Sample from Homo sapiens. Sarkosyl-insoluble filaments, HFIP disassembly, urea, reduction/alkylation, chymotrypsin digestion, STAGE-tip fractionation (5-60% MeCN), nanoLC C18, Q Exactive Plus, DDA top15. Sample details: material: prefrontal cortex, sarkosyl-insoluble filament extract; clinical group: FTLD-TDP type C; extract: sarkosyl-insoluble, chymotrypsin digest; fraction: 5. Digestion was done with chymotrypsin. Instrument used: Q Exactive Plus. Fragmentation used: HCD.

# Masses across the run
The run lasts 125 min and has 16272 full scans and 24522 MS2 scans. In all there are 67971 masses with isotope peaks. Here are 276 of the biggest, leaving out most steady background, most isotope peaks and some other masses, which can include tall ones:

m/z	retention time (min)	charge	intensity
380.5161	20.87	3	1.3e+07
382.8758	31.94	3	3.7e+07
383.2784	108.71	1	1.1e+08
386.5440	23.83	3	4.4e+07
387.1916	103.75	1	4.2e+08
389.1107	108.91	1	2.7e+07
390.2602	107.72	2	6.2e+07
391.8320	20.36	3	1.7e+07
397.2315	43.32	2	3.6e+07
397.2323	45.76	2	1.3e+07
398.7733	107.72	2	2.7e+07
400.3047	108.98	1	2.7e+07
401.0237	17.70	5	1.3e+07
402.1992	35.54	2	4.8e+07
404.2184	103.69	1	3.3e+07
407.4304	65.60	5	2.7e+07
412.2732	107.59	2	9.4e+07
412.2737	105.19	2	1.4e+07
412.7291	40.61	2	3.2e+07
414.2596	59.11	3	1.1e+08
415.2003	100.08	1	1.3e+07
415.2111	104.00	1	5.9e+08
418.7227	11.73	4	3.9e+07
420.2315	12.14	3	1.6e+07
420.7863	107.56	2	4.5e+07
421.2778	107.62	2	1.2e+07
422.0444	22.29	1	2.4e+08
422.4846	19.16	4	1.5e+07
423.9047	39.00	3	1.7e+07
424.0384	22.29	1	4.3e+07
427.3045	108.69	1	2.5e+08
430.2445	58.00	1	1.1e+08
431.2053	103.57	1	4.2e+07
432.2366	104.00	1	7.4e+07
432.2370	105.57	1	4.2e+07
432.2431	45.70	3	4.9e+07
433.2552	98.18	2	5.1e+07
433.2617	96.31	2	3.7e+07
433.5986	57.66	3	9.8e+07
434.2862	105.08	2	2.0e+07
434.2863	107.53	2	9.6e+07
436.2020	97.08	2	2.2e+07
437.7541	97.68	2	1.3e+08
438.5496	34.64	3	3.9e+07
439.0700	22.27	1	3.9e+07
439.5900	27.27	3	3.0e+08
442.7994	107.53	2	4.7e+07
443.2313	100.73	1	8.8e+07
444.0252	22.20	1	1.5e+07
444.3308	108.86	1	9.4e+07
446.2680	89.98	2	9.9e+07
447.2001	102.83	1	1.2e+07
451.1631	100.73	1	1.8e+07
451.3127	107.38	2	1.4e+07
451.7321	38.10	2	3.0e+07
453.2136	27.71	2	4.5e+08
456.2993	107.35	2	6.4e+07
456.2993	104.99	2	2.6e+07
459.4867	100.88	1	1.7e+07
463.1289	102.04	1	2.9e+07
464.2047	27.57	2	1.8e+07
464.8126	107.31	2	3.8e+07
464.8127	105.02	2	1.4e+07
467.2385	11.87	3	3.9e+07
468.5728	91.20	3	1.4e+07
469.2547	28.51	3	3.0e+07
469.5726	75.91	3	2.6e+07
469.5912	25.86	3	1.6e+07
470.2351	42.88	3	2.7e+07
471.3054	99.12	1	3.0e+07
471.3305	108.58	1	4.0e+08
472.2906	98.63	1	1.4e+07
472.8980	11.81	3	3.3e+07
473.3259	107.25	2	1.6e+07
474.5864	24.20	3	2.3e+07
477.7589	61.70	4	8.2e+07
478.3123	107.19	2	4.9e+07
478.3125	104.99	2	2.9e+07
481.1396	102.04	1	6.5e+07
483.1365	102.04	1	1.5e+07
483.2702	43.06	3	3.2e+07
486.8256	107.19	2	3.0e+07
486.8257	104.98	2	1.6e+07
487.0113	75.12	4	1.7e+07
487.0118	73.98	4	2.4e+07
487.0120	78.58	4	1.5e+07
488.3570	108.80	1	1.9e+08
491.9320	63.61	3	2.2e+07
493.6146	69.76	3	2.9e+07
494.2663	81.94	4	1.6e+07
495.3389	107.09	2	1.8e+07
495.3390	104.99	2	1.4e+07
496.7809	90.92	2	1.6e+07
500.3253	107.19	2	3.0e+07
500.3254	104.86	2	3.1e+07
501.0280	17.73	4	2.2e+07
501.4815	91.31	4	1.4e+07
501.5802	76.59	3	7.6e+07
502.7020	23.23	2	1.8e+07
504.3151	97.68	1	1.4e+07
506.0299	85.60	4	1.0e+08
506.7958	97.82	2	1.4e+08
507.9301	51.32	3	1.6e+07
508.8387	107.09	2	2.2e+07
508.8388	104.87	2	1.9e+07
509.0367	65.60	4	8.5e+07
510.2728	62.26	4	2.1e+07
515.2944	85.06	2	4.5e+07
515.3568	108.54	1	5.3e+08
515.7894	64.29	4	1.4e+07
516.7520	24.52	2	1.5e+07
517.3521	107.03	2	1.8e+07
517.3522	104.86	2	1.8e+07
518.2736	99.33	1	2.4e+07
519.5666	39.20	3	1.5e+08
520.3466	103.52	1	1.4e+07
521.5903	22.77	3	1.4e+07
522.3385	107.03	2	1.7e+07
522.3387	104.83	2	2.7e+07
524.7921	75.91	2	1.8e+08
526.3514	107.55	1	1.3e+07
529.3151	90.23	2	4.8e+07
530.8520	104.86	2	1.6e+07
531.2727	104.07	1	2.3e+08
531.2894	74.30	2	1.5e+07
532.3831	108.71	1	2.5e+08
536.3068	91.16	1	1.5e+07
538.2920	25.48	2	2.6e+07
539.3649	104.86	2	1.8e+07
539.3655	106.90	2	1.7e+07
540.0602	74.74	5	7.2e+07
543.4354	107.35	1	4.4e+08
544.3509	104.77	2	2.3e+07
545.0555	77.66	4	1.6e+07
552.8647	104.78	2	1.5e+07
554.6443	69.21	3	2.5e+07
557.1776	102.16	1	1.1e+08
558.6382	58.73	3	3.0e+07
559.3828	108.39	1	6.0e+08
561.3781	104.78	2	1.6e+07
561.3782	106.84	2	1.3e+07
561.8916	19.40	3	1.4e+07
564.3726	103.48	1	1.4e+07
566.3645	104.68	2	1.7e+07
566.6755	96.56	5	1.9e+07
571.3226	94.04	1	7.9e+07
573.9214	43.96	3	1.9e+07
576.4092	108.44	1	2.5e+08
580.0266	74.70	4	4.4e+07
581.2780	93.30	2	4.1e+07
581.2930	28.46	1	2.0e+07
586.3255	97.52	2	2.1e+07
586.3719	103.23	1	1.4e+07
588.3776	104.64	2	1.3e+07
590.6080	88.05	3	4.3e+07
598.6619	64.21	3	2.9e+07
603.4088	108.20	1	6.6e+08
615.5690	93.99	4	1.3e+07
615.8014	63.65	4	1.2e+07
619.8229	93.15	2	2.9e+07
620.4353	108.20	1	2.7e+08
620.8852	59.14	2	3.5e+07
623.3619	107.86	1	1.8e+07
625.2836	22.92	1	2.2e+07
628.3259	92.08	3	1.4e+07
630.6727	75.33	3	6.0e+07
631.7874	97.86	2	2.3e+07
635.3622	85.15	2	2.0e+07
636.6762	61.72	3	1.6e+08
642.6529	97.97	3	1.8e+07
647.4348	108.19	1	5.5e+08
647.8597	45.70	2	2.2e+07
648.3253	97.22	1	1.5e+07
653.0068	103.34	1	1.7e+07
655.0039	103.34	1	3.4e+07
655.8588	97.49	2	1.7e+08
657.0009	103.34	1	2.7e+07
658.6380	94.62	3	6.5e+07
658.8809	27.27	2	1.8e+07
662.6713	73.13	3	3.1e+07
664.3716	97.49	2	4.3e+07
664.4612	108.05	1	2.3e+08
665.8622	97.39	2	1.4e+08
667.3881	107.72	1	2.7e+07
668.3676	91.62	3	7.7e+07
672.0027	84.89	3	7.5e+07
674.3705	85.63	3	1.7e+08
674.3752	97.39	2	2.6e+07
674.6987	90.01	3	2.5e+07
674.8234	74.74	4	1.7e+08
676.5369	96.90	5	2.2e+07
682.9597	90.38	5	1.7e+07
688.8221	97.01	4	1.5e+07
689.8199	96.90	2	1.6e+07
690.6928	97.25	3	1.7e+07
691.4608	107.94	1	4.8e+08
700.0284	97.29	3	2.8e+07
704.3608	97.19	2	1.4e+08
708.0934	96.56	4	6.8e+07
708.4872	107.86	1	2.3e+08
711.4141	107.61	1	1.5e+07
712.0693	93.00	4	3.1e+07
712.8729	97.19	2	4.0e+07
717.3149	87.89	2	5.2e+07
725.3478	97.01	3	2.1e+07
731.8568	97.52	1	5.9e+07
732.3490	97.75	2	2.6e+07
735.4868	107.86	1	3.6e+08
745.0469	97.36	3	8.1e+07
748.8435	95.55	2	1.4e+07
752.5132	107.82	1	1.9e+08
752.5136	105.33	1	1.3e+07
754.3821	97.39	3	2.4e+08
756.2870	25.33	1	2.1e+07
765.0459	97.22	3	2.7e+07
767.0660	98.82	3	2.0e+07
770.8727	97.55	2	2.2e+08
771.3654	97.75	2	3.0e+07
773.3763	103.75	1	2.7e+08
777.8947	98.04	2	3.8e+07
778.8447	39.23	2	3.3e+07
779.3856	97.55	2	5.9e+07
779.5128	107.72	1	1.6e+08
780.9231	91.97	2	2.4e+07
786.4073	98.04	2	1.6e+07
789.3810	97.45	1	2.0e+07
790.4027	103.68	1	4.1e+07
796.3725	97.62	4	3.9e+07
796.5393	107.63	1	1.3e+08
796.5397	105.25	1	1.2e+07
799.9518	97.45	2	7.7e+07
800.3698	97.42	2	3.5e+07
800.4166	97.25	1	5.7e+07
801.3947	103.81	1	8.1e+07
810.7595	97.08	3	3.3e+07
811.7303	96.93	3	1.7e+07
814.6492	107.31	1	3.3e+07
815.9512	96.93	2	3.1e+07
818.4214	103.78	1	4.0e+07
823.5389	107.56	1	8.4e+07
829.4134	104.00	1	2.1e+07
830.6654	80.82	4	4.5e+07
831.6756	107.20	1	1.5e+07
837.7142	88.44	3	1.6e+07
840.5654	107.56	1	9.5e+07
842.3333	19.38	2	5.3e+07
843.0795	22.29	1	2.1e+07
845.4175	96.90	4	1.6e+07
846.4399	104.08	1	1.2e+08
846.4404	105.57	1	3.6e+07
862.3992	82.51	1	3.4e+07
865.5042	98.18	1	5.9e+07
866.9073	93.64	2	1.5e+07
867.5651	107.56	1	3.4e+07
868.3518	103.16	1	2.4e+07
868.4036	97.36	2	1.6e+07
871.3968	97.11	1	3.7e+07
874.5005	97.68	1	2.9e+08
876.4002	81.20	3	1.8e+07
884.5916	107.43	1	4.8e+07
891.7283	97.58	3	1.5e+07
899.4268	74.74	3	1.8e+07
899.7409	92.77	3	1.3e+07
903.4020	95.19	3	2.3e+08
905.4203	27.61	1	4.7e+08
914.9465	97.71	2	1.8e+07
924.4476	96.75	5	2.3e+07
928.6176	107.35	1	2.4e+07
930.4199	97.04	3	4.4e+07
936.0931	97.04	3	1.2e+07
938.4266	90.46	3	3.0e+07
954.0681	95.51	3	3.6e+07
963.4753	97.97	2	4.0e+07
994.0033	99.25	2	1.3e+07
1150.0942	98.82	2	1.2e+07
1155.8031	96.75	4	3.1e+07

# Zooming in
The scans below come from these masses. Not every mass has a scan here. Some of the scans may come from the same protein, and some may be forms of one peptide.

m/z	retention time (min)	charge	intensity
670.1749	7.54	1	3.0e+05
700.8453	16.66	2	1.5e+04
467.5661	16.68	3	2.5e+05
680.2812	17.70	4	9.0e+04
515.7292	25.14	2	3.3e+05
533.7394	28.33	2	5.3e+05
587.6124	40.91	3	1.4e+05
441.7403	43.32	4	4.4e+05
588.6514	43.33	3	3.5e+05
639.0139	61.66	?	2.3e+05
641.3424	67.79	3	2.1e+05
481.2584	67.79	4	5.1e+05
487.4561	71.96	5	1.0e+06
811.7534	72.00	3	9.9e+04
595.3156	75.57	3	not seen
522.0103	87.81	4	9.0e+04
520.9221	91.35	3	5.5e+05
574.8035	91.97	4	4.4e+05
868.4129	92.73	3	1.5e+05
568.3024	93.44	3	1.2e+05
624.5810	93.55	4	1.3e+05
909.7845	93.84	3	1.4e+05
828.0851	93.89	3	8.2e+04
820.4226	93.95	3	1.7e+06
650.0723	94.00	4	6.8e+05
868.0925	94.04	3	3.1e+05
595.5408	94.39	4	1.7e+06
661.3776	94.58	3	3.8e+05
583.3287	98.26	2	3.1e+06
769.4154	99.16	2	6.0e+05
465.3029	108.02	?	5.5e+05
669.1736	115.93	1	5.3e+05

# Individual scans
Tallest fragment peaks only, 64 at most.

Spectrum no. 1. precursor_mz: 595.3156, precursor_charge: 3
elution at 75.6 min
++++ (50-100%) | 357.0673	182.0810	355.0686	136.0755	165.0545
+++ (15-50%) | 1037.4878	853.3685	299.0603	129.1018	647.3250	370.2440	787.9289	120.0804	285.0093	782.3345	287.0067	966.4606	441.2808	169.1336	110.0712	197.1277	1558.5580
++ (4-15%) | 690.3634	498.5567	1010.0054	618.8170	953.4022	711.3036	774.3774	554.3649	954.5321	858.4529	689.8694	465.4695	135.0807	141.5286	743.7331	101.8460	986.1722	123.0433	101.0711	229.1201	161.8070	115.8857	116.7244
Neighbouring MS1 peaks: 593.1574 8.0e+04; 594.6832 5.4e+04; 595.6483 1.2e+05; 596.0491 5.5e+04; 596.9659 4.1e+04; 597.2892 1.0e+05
Suggested sequence: STQDHAAAAIAKAGIPVY (confidence 90%)
From: Adenosylhomocysteinase (AHCY, P23526)
Ions assigned: 182.08 -> y1 | 136.08 -> immonium Y | 1037.49 -> b11 | 853.37 -> b9 | 647.33 -> b14 2+ | 370.24 -> internal-KAGI | 782.33 -> b8 | 966.46 -> b10 | 110.07 -> immonium H | 618.82 -> b13 2+ | 711.30 -> b7 | 101.07 -> immonium Q

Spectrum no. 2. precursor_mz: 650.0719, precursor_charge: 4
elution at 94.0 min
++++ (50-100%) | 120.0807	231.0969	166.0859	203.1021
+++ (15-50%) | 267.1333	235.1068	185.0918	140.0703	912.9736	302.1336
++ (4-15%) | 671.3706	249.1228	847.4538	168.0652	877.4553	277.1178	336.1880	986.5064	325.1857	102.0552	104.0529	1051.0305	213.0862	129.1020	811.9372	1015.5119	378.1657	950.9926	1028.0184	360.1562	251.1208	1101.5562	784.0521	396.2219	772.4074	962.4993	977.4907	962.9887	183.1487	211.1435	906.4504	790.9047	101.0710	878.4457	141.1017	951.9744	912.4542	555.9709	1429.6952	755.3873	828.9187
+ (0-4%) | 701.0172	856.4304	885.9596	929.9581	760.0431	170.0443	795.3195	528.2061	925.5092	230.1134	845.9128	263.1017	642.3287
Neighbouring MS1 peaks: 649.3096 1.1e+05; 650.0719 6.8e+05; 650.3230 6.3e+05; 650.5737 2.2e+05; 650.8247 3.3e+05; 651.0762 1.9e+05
Suggested sequence: TEAPLN(deam)PKANREKMTQIMFETF (confidence 30%); else TEAPLNPKANREKMTQ(deam)IMFETF (confidence 30%); else TEAPLNPKAN(deam)REKMTQIMFETF (confidence 25%)
Positional isomers that this scan does not fully resolve.
From: Actin, cytoplasmic 1 (ACTB, P60709) (or a close relative)
Ions assigned, assuming the first: 120.08 -> immonium F | 231.10 -> b2 | 166.09 -> y1 | 203.10 -> a2 | 267.13 -> y2 | 302.13 -> b3 | 249.12 -> y2-H2O | 277.12 -> internal-FE | 102.06 -> immonium E | 104.05 -> immonium M | 213.09 -> b2-H2O | 378.17 -> y3-H2O | 1028.02 -> b18 2+ | 1101.56 -> b19 2+ | 962.50 -> b17 2+ | 183.15 -> internal-PL-CO | 211.14 -> internal-PL | 906.45 -> b9-NH3 | 101.07 -> immonium Q | 230.11 -> internal-TQ

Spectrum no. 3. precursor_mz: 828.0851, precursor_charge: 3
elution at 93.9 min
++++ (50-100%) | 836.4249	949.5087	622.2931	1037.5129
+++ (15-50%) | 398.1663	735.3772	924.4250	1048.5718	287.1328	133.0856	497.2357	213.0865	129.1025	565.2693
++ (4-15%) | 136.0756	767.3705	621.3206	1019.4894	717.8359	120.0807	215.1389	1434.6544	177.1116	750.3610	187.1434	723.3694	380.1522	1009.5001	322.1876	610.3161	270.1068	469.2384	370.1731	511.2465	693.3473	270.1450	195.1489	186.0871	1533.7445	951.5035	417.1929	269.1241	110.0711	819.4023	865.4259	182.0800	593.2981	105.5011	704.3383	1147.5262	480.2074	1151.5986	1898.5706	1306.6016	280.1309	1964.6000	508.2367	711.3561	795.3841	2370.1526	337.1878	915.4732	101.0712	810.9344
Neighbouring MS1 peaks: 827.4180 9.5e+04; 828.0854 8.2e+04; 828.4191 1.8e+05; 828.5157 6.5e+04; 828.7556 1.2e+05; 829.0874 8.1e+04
Suggested sequence: SSLEKSYELPDGQVITIGNERF (confidence 99%)
From: Actin, cytoplasmic 1 (ACTB, P60709) (or a close relative)
Ions assigned: 836.42 -> y7 | 949.51 -> y8 | 622.29 -> y5 | 1037.51 -> b9 | 398.17 -> internal-PDGQ | 735.38 -> y6 | 924.43 -> b8 | 1048.57 -> y9 | 497.24 -> internal-PDGQV | 213.09 -> internal-PD | 565.27 -> y4 | 136.08 -> immonium Y | 767.37 -> b14 2+ | 1019.49 -> b9-H2O | 717.84 -> b13 2+ | 120.08 -> immonium F | 215.14 -> internal-IT | 1434.65 -> b13 | 187.14 -> internal-IT-CO | 723.37 -> y13 2+ | 322.19 -> y2 | 610.32 -> internal-PDGQVI | 270.11 -> internal-PDG | 270.15 -> b3-H2O | 186.09 -> internal-GQ | 1533.74 -> b14 | 417.19 -> b4 | 819.40 -> y7-NH3 | 865.43 -> b16-H2O 2+ | 1306.60 -> b12 | 508.24 -> internal-EKSY | 795.38 -> b7 | 101.07 -> immonium Q

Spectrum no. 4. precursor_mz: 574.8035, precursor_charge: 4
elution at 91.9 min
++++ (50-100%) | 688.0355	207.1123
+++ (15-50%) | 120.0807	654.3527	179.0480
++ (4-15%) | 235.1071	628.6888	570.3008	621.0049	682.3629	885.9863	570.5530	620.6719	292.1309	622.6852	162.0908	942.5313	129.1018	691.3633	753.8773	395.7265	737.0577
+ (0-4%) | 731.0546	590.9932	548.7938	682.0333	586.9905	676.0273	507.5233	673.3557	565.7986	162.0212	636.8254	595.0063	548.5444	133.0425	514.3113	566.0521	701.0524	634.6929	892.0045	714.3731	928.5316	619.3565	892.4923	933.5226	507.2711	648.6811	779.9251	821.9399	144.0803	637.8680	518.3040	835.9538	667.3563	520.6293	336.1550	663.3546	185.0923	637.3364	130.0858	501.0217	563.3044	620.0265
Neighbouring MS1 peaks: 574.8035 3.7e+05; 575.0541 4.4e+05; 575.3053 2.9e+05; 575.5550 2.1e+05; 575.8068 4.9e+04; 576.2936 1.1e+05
Suggested sequence: SFTTTAEREIVRDIKEKLC(cam) (confidence 99%)
From: Actin, cytoplasmic 1 (ACTB, P60709) (or a close relative)
Ions assigned: 688.04 -> y17 3+ | 207.11 -> a2 | 120.08 -> immonium F | 654.35 -> y16 3+ | 179.05 -> y1 | 235.11 -> b2 | 570.30 -> precursor-H2O 4+ | 621.00 -> y15 3+ isotope | 570.55 -> precursor-NH3 4+ | 620.67 -> y15 3+ | 292.13 -> y2 | 753.88 -> b13 2+ | 395.73 -> y6 2+ | 737.06 -> y18 3+ | 586.99 -> y14 3+ | 133.04 -> immonium C(cam) | 835.95 -> y13-NH3 2+ | 336.16 -> b3 | 563.30 -> y13 3+

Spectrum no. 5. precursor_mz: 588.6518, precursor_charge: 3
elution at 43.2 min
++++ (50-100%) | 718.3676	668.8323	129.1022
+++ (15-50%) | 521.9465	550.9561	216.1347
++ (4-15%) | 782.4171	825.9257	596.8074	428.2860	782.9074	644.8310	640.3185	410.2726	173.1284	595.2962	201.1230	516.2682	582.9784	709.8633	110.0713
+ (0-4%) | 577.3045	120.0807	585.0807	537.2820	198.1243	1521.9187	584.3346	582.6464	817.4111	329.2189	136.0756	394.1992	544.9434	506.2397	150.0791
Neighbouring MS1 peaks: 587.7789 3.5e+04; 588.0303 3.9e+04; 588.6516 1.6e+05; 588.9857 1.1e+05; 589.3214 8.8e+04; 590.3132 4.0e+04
Suggested sequence: LSKVGSPSSRIDRTNF (confidence 90%)
From: Acylphosphatase-2 (ACYP2, P14621)
Ions assigned: 718.37 -> y13 2+ | 668.83 -> y12 2+ | 521.95 -> y14 3+ | 550.96 -> y15 3+ | 216.13 -> internal-SK | 782.42 -> y14 2+ | 825.93 -> y15 2+ | 596.81 -> y10 2+ | 428.29 -> b4 | 640.32 -> y11 2+ | 410.27 -> b4-H2O | 173.13 -> a2 | 201.12 -> b2 | 582.98 -> precursor-NH3 3+ | 709.86 -> y13-NH3 2+ | 120.08 -> immonium F | 537.28 -> y4 | 198.12 -> internal-SK-H2O | 582.65 -> precursor-H2O 3+ | 817.41 -> y15-NH3 2+ | 329.22 -> b3

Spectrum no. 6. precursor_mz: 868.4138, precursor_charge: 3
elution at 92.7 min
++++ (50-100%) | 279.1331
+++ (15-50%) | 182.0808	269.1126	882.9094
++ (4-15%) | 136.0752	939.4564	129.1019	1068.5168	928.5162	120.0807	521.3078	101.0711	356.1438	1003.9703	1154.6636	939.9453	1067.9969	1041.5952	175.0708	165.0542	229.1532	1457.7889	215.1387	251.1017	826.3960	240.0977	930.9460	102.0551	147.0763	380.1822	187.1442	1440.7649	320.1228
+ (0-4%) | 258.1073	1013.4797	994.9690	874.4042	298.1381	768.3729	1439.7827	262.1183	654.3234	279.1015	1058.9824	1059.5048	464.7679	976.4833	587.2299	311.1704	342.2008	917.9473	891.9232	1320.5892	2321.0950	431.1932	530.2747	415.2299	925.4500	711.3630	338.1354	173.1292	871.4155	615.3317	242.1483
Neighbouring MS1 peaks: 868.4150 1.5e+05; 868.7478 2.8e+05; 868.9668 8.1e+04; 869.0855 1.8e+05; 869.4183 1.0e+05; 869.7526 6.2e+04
Suggested sequence: FNEKSKELTTEIDN(deam)NIEQISSY (confidence 50%); else FNEKSKELTTEIDNN(deam)IEQISSY (confidence 40%)
Positional isomers that this scan does not fully resolve.
From: Keratin, type I cytoskeletal 10 (KRT10, P13645) (or a close relative), a common contaminant
Ions assigned, assuming the first: 182.08 -> y1 | 269.11 -> y2 | 882.91 -> b15 2+ | 136.08 -> immonium Y | 939.46 -> b16 2+ | 120.08 -> immonium F | 101.07 -> immonium Q | 356.14 -> y3 | 1003.97 -> b17 2+ | 1068.00 -> b18 2+ | 251.10 -> y2-H2O | 930.95 -> b16-NH3 2+ | 102.06 -> immonium E | 994.97 -> b17-H2O 2+ | 874.40 -> b15-NH3 2+ | 768.37 -> b13 2+ | 262.12 -> b2 | 654.32 -> b11 2+ | 1058.98 -> b18-H2O 2+ | 1059.50 -> b18-NH3 2+ | 530.27 -> b9-H2O 2+ | 338.14 -> y3-H2O

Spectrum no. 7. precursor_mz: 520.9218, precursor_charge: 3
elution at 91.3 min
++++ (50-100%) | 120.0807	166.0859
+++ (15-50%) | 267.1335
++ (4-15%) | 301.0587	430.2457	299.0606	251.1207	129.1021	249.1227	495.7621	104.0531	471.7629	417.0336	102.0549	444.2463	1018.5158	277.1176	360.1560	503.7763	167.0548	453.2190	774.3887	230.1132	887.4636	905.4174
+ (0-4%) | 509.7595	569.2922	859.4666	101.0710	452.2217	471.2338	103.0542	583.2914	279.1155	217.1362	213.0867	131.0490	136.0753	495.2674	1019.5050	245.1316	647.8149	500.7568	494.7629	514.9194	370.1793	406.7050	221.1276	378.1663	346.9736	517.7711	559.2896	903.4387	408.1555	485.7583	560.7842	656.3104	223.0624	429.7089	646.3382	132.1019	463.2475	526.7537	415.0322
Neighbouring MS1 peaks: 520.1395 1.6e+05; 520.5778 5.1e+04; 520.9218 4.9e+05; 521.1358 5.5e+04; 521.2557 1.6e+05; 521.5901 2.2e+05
Suggested sequence: REKMTQIMFETF (confidence 99%)
From: Actin, cytoplasmic 1 (ACTB, P60709) (or a close relative)
Ions assigned: 120.08 -> immonium F | 166.09 -> y1 | 267.13 -> y2 | 251.12 -> internal-MF-CO | 249.12 -> y2-H2O | 104.05 -> immonium M | 102.05 -> immonium E | 444.25 -> b7 2+ | 1018.52 -> b8 | 277.12 -> internal-FE | 774.39 -> b6 | 230.11 -> internal-TQ | 887.46 -> b7 | 509.76 -> b8 2+ | 101.07 -> immonium Q | 583.29 -> b9 2+ | 279.12 -> internal-MF | 217.14 -> internal-IM-CO | 245.13 -> internal-IM | 647.81 -> b10 2+ | 500.76 -> b8-H2O 2+ | 514.92 -> precursor-H2O 3+ | 378.17 -> y3-H2O | 408.16 -> internal-MFE | 646.34 -> b5

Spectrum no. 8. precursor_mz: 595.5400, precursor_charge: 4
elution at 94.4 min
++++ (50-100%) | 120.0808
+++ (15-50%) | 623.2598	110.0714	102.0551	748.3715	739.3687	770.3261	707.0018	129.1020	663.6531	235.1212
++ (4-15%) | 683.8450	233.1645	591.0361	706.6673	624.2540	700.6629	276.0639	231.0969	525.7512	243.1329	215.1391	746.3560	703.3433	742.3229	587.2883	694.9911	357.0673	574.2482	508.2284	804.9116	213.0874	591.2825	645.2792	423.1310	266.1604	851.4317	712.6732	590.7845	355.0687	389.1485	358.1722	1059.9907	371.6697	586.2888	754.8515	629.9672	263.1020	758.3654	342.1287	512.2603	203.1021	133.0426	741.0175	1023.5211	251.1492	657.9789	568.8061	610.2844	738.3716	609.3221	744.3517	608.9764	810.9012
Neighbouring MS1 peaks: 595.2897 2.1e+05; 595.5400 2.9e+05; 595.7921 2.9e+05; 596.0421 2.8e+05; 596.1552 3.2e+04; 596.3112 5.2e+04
Suggested sequence: unknown

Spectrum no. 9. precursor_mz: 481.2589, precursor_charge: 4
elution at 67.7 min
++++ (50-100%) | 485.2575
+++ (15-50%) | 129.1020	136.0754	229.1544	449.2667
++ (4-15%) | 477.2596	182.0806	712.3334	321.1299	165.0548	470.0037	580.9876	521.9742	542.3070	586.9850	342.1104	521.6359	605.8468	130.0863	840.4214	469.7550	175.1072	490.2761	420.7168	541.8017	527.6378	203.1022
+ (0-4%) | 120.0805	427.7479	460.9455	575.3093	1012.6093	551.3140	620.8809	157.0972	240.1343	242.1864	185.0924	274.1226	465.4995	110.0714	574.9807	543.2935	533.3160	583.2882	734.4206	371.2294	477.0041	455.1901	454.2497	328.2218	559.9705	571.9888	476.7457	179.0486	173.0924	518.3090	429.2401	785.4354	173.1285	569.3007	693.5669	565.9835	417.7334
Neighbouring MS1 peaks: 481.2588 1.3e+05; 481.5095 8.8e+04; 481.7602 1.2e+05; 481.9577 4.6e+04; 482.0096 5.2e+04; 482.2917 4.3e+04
Suggested sequence: AEREIVRDIKEKLC(cam)Y (confidence 99%)
From: Actin, cytoplasmic 1 (ACTB, P60709) (or a close relative)
Ions assigned: 485.26 -> b8 2+ | 136.08 -> immonium Y | 477.26 -> y7 2+ | 182.08 -> y1 | 712.33 -> y5 | 580.99 -> b14 3+ | 342.11 -> y2 | 605.85 -> b10 2+ | 840.42 -> y6 | 420.72 -> y6 2+ | 541.80 -> b9 2+ | 527.64 -> b13 3+ | 427.75 -> b7 2+ | 242.19 -> internal-IK | 274.12 -> internal-LC(cam) | 583.29 -> y4 | 734.42 -> b12 2+ | 371.23 -> internal-IKE | 477.00 -> precursor-NH3 4+ | 455.19 -> y3 | 476.75 -> b8-NH3 2+ | 173.09 -> a2

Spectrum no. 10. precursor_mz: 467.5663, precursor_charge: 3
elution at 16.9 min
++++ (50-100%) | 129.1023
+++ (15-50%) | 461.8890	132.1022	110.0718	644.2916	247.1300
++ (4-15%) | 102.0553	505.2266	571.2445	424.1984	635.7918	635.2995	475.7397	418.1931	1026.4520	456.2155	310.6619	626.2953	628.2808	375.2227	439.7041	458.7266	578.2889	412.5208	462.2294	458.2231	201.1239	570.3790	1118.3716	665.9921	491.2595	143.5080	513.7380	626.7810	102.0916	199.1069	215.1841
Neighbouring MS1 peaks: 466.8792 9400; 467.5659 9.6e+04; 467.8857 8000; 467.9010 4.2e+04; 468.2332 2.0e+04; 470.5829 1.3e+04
Suggested sequence: KKNHEEEMKDL (confidence 98%)
From: Keratin, type I cytoskeletal 10 (KRT10, P13645) (or a close relative), a common contaminant
Ions assigned: 129.10 -> b2 2+ | 461.89 -> precursor-NH3 3+ | 132.10 -> y1 | 110.07 -> immonium H | 247.13 -> y2 | 102.06 -> immonium E | 505.23 -> b8-NH3 2+ | 635.30 -> y5 | 1026.45 -> b8 | 310.66 -> b5-NH3 2+ | 626.30 -> b10-H2O 2+ | 628.28 -> y10-NH3 2+ | 375.22 -> y3 | 439.70 -> b7-NH3 2+ | 513.74 -> b8 2+ | 626.78 -> b10-NH3 2+

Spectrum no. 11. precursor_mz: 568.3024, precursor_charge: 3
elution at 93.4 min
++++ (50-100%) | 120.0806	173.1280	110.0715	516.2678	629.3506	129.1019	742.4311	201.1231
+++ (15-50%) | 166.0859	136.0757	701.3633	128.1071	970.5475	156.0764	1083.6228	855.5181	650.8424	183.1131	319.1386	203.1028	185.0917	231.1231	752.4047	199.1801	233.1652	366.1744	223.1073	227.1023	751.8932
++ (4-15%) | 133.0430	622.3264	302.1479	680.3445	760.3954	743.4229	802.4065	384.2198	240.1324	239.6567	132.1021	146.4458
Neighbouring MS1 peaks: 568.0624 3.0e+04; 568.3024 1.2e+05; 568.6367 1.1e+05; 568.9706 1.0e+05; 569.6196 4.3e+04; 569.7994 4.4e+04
Suggested sequence: VTTTGC(cam)IDIILGRHF (confidence 99%)
From: Adenosylhomocysteinase (AHCY, P23526)
Ions assigned: 120.08 -> immonium F | 173.13 -> a2 | 110.07 -> immonium H | 516.27 -> y4 | 629.35 -> y5 | 742.43 -> y6 | 201.12 -> b2 | 166.09 -> y1 | 701.36 -> y12 2+ | 970.55 -> y8 | 1083.62 -> y9 | 855.52 -> y7 | 650.84 -> y11 2+ | 183.11 -> b2-H2O | 203.10 -> internal-TT | 185.09 -> internal-TT-H2O | 751.89 -> y13 2+ | 133.04 -> immonium C(cam) | 622.33 -> y10 2+ | 760.40 -> b14-H2O 2+ | 802.41 -> y14 2+

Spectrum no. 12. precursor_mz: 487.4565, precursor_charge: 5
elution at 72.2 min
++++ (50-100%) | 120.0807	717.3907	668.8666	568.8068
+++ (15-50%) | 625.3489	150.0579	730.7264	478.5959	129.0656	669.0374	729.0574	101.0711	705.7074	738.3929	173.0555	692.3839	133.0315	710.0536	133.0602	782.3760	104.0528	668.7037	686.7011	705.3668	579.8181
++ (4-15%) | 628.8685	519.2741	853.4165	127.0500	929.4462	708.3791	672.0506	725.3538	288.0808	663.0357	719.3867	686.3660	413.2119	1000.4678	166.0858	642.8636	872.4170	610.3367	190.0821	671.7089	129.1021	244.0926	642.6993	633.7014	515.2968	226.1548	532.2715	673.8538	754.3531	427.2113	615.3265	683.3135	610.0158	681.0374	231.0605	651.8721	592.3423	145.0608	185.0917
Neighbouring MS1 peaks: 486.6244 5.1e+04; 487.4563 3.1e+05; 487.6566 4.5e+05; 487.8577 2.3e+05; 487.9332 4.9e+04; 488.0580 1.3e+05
Suggested sequence: AGDDAPRAVFPSIVGRPRHQGVM (confidence 99%)
From: Actin, cytoplasmic 1 (ACTB, P60709) (or a close relative)
Ions assigned: 120.08 -> immonium F | 717.39 -> y13 2+ | 668.87 -> y12 2+ | 568.81 -> y10 2+ | 625.35 -> y11 2+ | 150.06 -> y1 | 730.73 -> y20 3+ | 478.60 -> y13 3+ | 129.07 -> b2 | 669.04 -> y18 3+ isotope | 729.06 -> b21 3+ | 101.07 -> a2 | 173.06 -> internal-GD | 692.38 -> y19 3+ | 104.05 -> immonium M | 668.70 -> y18 3+ | 519.27 -> y9 2+ | 853.42 -> b9 | 708.38 -> y13-H2O 2+ | 288.08 -> internal-GDD | 244.09 -> b3 | 754.35 -> b8 | 427.21 -> b9 2+ | 683.31 -> b7 | 231.06 -> internal-DD | 145.06 -> internal-GD-CO | 185.09 -> internal-PS

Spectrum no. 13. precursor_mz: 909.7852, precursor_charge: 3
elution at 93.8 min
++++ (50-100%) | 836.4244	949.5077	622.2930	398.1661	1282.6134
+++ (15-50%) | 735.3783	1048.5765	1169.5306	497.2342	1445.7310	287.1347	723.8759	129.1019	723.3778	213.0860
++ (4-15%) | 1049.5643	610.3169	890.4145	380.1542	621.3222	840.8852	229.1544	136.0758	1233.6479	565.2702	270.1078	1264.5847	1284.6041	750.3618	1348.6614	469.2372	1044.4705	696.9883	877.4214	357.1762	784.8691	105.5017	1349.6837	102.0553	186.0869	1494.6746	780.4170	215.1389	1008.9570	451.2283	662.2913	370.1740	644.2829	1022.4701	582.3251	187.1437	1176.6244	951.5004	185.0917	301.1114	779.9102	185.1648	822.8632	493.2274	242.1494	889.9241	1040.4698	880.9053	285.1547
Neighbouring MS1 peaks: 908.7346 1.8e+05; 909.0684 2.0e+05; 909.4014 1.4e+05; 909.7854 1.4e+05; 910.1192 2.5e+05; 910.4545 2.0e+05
Against scan 3, this peptide measures about 245.10 Da heavier. The peaks in common include that scan's y4, y5, y6, y7, y8, y9 and y13 2+. Moved by the same mass, divided by the ion's charge: that scan's b4 to 662.29 (b7 here), b7 to 1040.47 (b10 here), b8 to 1169.53 (b11 here), b9 to 1282.61 (b12 here), b14 2+ to 889.92 (b17 2+ here).
Suggested sequence: ASSSSLEKSYELPDGQVITIGNERF (confidence 99%)
From: Actin, cytoplasmic 1 (ACTB, P60709) (or a close relative)
Ions assigned: 836.42 -> y7 | 949.51 -> y8 | 622.29 -> y5 | 398.17 -> internal-PDGQ | 1282.61 -> b12 | 735.38 -> y6 | 1048.58 -> y9 | 1169.53 -> b11 | 497.23 -> internal-PDGQV | 1445.73 -> y13 | 723.88 -> y13 2+ isotope | 723.38 -> y13 2+ | 213.09 -> internal-PD | 610.32 -> internal-PDGQVI | 136.08 -> immonium Y | 1233.65 -> y11 | 565.27 -> y4 | 270.11 -> internal-PDG | 1264.58 -> b12-H2O | 1348.66 -> y12 | 877.42 -> b9 | 102.06 -> immonium E | 186.09 -> internal-GQ | 1494.67 -> b14 | 780.42 -> y14 2+ isotope | 215.14 -> internal-IT | 451.23 -> y3 | 662.29 -> b7 | 644.28 -> b7-H2O | 1022.47 -> b10-H2O | 187.14 -> internal-IT-CO | 1176.62 -> y10 | 185.09 -> internal-PD-CO | 301.11 -> internal-DGQ | 779.91 -> y14 2+ | 493.23 -> internal-SYEL | 889.92 -> b17 2+ | 1040.47 -> b10 | 880.91 -> b17-H2O 2+ | 285.15 -> internal-GQV

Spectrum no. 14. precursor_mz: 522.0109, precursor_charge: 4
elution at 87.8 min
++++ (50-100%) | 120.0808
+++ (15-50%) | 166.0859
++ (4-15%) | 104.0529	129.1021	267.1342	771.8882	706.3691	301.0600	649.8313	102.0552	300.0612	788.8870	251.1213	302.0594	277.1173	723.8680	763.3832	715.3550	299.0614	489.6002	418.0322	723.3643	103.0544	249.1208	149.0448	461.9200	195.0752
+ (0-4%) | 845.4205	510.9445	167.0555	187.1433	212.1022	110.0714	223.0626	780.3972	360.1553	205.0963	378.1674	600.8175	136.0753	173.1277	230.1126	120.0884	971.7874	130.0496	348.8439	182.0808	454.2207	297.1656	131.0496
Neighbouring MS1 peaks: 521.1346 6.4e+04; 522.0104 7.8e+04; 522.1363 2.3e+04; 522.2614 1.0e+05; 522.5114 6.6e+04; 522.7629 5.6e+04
Compared with scan 7, the neutral mass is about 524.27 Da heavier. Recurring here: scan 7's y1 and y2. Shifted by that mass, divided by the ion's charge: scan 7's b7 2+ to 706.37 (b12 2+ here), b8 2+ to 771.89 (b13 2+ here), b9 2+ to 845.42 (b14 2+ here).
Suggested sequence: NPKANREKMTQIMFETF (confidence 90%)
From: Actin, cytoplasmic 1 (ACTB, P60709) (or a close relative)
Ions assigned: 120.08 -> immonium F | 166.09 -> y1 | 104.05 -> immonium M | 267.13 -> y2 | 771.89 -> b13 2+ | 706.37 -> b12 2+ | 649.83 -> b11 2+ | 102.06 -> immonium E | 277.12 -> internal-FE | 763.38 -> b13-NH3 2+ | 249.12 -> y2-H2O | 195.08 -> b2-NH3 | 845.42 -> b14 2+ | 212.10 -> b2 | 378.17 -> y3-H2O | 230.11 -> internal-TQ

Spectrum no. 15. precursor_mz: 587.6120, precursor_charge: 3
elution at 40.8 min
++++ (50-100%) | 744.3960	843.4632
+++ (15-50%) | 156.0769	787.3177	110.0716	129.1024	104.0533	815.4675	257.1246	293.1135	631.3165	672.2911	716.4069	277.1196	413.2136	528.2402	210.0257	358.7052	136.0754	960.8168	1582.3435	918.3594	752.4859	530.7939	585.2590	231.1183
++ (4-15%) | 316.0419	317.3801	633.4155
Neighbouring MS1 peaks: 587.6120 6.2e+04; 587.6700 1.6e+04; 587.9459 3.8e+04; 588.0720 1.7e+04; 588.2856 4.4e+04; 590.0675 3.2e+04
Suggested sequence: ASGRTTGIVMDSGDGVTH (confidence 99%)
From: Actin, cytoplasmic 1 (ACTB, P60709) (or a close relative)
Ions assigned: 744.40 -> b8 | 843.46 -> b9 | 156.08 -> y1 | 787.32 -> y8 | 110.07 -> immonium H | 104.05 -> immonium M | 815.47 -> a9 | 257.12 -> y2 | 631.32 -> b7 | 672.29 -> y7 | 716.41 -> a8 | 413.21 -> y4 | 528.24 -> y5 | 918.36 -> y9 | 585.26 -> y6

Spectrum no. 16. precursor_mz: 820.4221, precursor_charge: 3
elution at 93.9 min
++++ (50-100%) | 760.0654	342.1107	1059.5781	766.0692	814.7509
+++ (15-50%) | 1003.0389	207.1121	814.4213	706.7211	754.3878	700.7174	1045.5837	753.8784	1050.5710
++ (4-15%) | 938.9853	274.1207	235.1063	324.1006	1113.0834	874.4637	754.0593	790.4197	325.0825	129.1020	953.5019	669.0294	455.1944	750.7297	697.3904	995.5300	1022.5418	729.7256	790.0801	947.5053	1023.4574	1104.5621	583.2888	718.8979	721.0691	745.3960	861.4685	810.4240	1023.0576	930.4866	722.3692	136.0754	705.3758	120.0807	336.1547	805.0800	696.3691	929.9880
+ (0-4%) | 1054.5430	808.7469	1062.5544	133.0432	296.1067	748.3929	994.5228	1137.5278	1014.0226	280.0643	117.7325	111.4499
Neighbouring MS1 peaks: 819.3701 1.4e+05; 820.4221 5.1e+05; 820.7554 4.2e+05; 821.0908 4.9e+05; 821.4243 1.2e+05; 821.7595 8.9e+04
Compared with scan 4, the neutral mass is about 163.06 Da heavier. Shared peaks include that scan's b2, b3 and b13 2+. Shifted by that mass: that scan's y1 to 342.11 (y2 here), y2 to 455.19 (y3 here).
Suggested sequence: SFTTTAEREIVRDIKEKLC(cam)Y (confidence 99%)
From: Actin, cytoplasmic 1 (ACTB, P60709) (or a close relative)
Ions assigned: 342.11 -> y2 | 1059.58 -> b18 2+ | 814.75 -> precursor-NH3 3+ | 1003.04 -> b17 2+ | 207.11 -> a2 | 814.42 -> precursor-H2O 3+ | 753.88 -> b13 2+ | 1050.57 -> b18-H2O 2+ | 938.99 -> b16 2+ | 274.12 -> internal-LC(cam) | 235.11 -> b2 | 324.10 -> y2-H2O | 1113.08 -> y18 2+ | 874.46 -> b15 2+ | 953.50 -> y7 | 455.19 -> y3 | 1023.46 -> b9 | 1104.56 -> y18-NH3 2+ | 583.29 -> y4 | 718.90 -> y11 2+ | 861.47 -> y13 2+ | 810.42 -> b14 2+ | 930.49 -> b16-NH3 2+ | 136.08 -> immonium Y | 120.08 -> immonium F | 336.15 -> b3 | 696.37 -> b12 2+ | 929.99 -> b16-H2O 2+ | 1062.55 -> y17 2+ | 133.04 -> immonium C(cam) | 994.52 -> b17-NH3 2+

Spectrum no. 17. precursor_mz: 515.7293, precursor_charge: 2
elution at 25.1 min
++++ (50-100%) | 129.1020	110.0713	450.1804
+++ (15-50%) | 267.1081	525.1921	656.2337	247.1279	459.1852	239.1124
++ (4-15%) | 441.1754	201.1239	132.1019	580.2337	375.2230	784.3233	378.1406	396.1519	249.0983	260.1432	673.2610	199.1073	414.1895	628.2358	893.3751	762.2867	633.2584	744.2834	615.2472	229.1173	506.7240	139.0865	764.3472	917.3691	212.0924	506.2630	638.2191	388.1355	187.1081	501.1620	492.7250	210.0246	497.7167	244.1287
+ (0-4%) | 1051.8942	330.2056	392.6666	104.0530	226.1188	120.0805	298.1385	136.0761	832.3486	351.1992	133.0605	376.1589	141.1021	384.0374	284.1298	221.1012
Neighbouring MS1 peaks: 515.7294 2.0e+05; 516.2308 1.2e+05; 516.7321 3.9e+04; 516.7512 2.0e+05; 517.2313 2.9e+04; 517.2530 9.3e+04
Relative to scan 10, this peptide measures about 370.23 Da lighter. Shared peaks include that scan's y1, y2 and y3. Moved by the same mass: scan 10's b8 to 656.23 (b5 here).
Suggested sequence: HEEEMKDL (confidence 99%)
From: Keratin, type I cytoskeletal 10 (KRT10, P13645) (or a close relative), a common contaminant
Ions assigned: 110.07 -> immonium H | 450.18 -> b7 2+ | 267.11 -> b2 | 525.19 -> b4 | 656.23 -> b5 | 247.13 -> y2 | 239.11 -> a2 | 441.18 -> b7-H2O 2+ | 132.10 -> y1 | 375.22 -> y3 | 784.32 -> b6 | 378.14 -> b3-H2O | 396.15 -> b3 | 249.10 -> b2-H2O | 260.14 -> internal-MK | 628.24 -> a5 | 229.12 -> y2-H2O | 506.72 -> precursor-H2O 2+ | 764.35 -> y6 | 506.26 -> y4 | 638.22 -> b5-H2O | 388.14 -> internal-EEE | 244.13 -> internal-KD | 392.67 -> b6 2+ | 104.05 -> immonium M

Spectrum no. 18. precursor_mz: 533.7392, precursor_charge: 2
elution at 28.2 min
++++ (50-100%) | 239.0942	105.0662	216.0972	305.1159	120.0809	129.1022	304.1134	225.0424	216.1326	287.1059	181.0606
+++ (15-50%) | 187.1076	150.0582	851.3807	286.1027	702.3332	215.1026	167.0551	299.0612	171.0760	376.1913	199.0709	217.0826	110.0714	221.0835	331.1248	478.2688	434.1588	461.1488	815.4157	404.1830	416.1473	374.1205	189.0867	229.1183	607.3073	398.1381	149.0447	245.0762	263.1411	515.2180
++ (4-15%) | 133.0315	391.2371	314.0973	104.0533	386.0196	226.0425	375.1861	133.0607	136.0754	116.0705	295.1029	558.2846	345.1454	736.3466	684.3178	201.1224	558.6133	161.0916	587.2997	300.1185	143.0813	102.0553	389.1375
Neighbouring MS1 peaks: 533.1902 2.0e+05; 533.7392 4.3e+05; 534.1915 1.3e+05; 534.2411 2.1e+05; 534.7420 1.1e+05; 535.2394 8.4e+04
Suggested sequence: SQDEESKIM (confidence 99%)
From: Calcium/calmodulin-dependent protein kinase type 1D (CAMK1D, Q8IU85)
Ions assigned: 216.10 -> b2 | 150.06 -> y1 | 851.38 -> y7 | 199.07 -> b2-NH3 | 331.12 -> b3 | 478.27 -> y4 | 607.31 -> y5 | 263.14 -> y2 | 391.24 -> y3 | 314.10 -> b3-NH3 | 104.05 -> immonium M | 736.35 -> y6 | 102.06 -> immonium E

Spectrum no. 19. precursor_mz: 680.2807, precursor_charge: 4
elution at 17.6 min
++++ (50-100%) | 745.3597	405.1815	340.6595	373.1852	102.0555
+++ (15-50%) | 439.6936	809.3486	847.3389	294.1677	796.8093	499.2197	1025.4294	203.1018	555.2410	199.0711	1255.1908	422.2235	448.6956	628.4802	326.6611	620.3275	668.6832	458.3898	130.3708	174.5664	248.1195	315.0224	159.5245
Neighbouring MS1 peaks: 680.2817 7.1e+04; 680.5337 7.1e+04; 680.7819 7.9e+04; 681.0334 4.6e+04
Suggested sequence: RHQEEESETEEDEEDTPGHKSGY (confidence 90%)
From: Filaggrin-2 (FLG2, Q5D862), a common contaminant
Ions assigned: 745.36 -> y7 | 405.18 -> b6 2+ | 340.66 -> b5 2+ | 373.19 -> y7 2+ | 102.06 -> immonium E | 439.69 -> b7-H2O 2+ | 809.35 -> b6 | 847.34 -> y15 2+ | 294.17 -> b2 | 796.81 -> y14 2+ | 1025.43 -> b8 | 203.10 -> b3-NH3 2+ | 422.22 -> b3 | 448.70 -> b7 2+

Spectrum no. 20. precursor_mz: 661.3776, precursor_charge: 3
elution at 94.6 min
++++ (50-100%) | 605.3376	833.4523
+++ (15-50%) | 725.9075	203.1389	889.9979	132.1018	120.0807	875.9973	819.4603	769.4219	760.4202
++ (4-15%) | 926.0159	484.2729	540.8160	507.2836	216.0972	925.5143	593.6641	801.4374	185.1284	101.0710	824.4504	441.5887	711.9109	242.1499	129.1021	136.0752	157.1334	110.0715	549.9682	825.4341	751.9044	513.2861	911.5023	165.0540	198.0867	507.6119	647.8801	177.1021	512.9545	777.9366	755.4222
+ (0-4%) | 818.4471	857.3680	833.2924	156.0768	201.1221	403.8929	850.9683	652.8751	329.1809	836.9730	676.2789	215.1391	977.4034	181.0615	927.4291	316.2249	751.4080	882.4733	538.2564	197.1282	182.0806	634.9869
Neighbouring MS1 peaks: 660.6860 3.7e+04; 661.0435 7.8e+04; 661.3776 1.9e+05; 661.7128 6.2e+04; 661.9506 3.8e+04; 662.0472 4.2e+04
Suggested sequence: RRNVQALEIELQSQLAL with an M+1 precursor (confidence 99%)
From: Keratin, type I cytoskeletal 10 (KRT10, P13645) (or a close relative), a common contaminant
Ions assigned: 605.34 -> b10 2+ | 833.45 -> b14 2+ | 725.91 -> b12 2+ | 203.14 -> y2 | 890.00 -> b15 2+ | 132.10 -> y1 | 769.42 -> b13 2+ | 760.42 -> b13-H2O 2+ | 926.02 -> b16 2+ isotope | 484.27 -> b8 2+ | 540.82 -> b9 2+ | 216.10 -> internal-QS | 925.51 -> b16 2+ | 185.13 -> y2-H2O | 101.07 -> immonium Q | 824.45 -> b14-H2O 2+ | 242.15 -> internal-LQ | 198.09 -> internal-QS-H2O | 755.42 -> y7-NH3 | 652.88 -> b11-H2O 2+ | 329.18 -> internal-LQS | 316.22 -> y3

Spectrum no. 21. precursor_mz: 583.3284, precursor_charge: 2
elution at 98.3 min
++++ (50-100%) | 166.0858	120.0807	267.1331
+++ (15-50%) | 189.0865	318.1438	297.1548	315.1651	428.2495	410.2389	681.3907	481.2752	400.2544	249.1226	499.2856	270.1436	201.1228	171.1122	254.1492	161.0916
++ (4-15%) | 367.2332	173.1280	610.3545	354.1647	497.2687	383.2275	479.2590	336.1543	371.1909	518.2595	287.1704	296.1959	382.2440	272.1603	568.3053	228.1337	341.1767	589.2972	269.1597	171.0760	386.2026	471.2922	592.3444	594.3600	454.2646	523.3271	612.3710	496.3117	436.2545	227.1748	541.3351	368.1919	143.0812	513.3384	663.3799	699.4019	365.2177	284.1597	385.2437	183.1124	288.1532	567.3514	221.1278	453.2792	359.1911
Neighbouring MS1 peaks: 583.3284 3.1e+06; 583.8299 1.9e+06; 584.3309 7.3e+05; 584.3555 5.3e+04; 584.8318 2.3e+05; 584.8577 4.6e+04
Suggested sequence: IGGSILASLSTF (confidence 99%)
From: Actin, cytoplasmic 1 (ACTB, P60709) (or a close relative)
Ions assigned: 166.09 -> y1 | 120.08 -> immonium F | 267.13 -> y2 | 189.09 -> internal-ST | 297.15 -> b4-H2O | 315.17 -> b4 | 428.25 -> b5 | 410.24 -> b5-H2O | 681.39 -> b8-H2O | 400.25 -> a5 | 249.12 -> y2-H2O | 270.14 -> internal-SLS-H2O | 201.12 -> internal-SI | 171.11 -> b2 | 254.15 -> internal-LAS-H2O | 161.09 -> internal-ST-CO | 173.13 -> internal-SI-CO | 354.16 -> y3 | 336.15 -> y3-H2O | 287.17 -> a4 | 272.16 -> internal-LAS | 228.13 -> b3 | 171.08 -> internal-ST-H2O | 594.36 -> b7-H2O | 523.33 -> b6-H2O | 612.37 -> b7 | 227.17 -> internal-IL | 541.34 -> b6 | 513.34 -> a6 | 699.40 -> b8 | 385.24 -> internal-SILA | 183.11 -> internal-SI-H2O | 288.15 -> internal-SLS | 359.19 -> internal-ASLS

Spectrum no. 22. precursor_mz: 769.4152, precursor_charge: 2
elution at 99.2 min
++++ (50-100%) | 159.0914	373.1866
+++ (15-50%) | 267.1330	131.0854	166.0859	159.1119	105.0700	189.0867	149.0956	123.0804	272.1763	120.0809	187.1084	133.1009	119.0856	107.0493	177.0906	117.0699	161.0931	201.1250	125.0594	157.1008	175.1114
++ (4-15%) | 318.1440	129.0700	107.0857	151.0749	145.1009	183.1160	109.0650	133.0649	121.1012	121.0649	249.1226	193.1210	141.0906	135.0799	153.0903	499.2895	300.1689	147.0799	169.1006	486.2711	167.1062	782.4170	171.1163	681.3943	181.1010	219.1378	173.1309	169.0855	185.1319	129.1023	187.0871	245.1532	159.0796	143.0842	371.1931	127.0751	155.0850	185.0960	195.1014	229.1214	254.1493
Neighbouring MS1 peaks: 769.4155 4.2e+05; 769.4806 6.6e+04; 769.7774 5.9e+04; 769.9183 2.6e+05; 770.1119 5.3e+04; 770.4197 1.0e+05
Suggested sequence: SVWIGGSILASLSTF (confidence 90%)
From: Actin, cytoplasmic 1 (ACTB, P60709) (or a close relative)
Ions assigned: 159.09 -> immonium W | 373.19 -> b3 | 267.13 -> y2 | 166.09 -> y1 | 159.11 -> a2 | 120.08 -> immonium F | 187.11 -> b2 | 249.12 -> y2-H2O | 486.27 -> b4 | 782.42 -> b8-H2O

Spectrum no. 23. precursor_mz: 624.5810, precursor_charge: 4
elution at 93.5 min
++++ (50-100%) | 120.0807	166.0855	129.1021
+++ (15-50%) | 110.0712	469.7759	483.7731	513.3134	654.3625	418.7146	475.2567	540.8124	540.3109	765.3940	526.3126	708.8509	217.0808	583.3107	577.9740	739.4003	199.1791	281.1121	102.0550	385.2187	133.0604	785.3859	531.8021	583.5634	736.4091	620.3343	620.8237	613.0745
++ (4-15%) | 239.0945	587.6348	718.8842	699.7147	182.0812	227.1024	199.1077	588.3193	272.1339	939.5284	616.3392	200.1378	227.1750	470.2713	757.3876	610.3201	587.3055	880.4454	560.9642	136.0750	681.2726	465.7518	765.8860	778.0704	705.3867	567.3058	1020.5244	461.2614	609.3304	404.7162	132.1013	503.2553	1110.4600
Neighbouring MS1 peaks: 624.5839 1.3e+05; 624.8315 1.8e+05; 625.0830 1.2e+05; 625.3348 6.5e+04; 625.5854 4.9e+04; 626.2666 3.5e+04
Suggested sequence: RDLKPENILLDEEGHIKITDF (confidence 50%); else RDLKPENILLDEEGHIKLTDF (confidence 50%)
The sequence fits with Ile and with Leu.
From: Ribosomal protein S6 kinase alpha-2 (RPS6KA2, Q15349) (or a close relative)
Ions assigned, assuming the first: 120.08 -> immonium F | 166.09 -> y1 | 110.07 -> immonium H | 483.77 -> b8 2+ | 513.31 -> b4 | 654.36 -> b11 2+ | 418.71 -> b7-NH3 2+ | 475.26 -> b8-NH3 2+ | 540.81 -> b9 2+ isotope | 540.31 -> b9 2+ | 765.39 -> y13 2+ | 708.85 -> y12 2+ | 217.08 -> internal-TD | 739.40 -> b6 | 199.18 -> internal-IL-CO | 281.11 -> y2 | 102.06 -> immonium E | 385.22 -> b3 | 531.80 -> b9-NH3 2+ | 620.33 -> precursor-NH3 4+ | 587.63 -> b15 3+ isotope | 718.88 -> b12 2+ | 227.10 -> internal-PE | 199.11 -> internal-PE-CO | 272.13 -> b2 | 227.18 -> internal-IL | 587.31 -> b15 3+ | 880.45 -> b15 2+ | 465.75 -> y8 2+ | 705.39 -> b18 3+

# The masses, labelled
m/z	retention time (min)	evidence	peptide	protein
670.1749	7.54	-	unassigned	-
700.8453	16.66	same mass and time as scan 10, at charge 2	KKNHEEEMKDL	KRT10 (or a close relative), a contaminant
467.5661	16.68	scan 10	KKNHEEEMKDL	KRT10 (or a close relative), a contaminant
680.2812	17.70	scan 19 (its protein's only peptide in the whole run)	RHQEEESETEEDEEDTPGHKSGY	FLG2, a contaminant (rests on one peptide)
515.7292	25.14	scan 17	HEEEMKDL	KRT10 (or a close relative), a contaminant
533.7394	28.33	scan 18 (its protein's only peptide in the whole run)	SQDEESKIM	CAMK1D (rests on one peptide)
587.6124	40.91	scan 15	ASGRTTGIVMDSGDGVTH	ACTB (or a close relative)
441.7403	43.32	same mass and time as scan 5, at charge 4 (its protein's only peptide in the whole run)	LSKVGSPSSRIDRTNF	ACYP2 (rests on one peptide)
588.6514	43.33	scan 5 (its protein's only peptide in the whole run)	LSKVGSPSSRIDRTNF	ACYP2 (rests on one peptide)
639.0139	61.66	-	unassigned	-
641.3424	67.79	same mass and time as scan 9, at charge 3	AEREIVRDIKEKLC(cam)Y	ACTB (or a close relative)
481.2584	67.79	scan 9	AEREIVRDIKEKLC(cam)Y	ACTB (or a close relative)
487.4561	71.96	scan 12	AGDDAPRAVFPSIVGRPRHQGVM	ACTB (or a close relative)
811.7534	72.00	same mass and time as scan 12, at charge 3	AGDDAPRAVFPSIVGRPRHQGVM	ACTB (or a close relative)
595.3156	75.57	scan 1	STQDHAAAAIAKAGIPVY	AHCY
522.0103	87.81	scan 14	NPKANREKMTQIMFETF	ACTB (or a close relative)
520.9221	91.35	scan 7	REKMTQIMFETF	ACTB (or a close relative)
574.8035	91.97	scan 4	SFTTTAEREIVRDIKEKLC(cam)	ACTB (or a close relative)
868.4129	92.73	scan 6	FNEKSKELTTEIDN(deam)NIEQISSY (site uncertain)	KRT10 (or a close relative), a contaminant
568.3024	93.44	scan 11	VTTTGC(cam)IDIILGRHF	AHCY
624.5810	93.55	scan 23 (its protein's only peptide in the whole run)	RDLKPENILLDEEGHIKITDF (I or L uncertain)	RPS6KA2 (or a close relative) (rests on one peptide)
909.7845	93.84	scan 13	ASSSSLEKSYELPDGQVITIGNERF	ACTB (or a close relative)
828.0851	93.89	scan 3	SSLEKSYELPDGQVITIGNERF	ACTB (or a close relative)
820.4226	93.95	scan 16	SFTTTAEREIVRDIKEKLC(cam)Y	ACTB (or a close relative)
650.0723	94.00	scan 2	TEAPLN(deam)PKANREKMTQIMFETF (site uncertain)	ACTB (or a close relative)
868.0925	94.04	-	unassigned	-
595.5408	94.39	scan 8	unassigned	-
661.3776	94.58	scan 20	RRNVQALEIELQSQLAL with an M+1 precursor	KRT10 (or a close relative), a contaminant
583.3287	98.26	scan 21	IGGSILASLSTF	ACTB (or a close relative)
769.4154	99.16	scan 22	SVWIGGSILASLSTF	ACTB (or a close relative)
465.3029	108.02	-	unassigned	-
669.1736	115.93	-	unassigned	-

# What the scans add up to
- Scans 1 and 11: 2 peptides of Adenosylhomocysteinase (AHCY, P23526). These scans cover residues 83-100 and 273-287 of its 432 residues.
- Scans 2, 3, 4, 7, 9, 12, 13, 14, 15, 16, 21 and 22: 12 peptides of Actin, cytoplasmic 1 (ACTB, P60709). These scans cover residues 22-44, 106-127, 144-161, 199-218, 231-255 and 338-352 of its 375 residues. Each could also come from a close relative.
- Scans 6, 10, 17 and 20: 4 peptides of Keratin, type I cytoskeletal 10 (KRT10, P13645), a common contaminant. These scans cover residues 284-294, 340-361 and 369-385 of its 584 residues.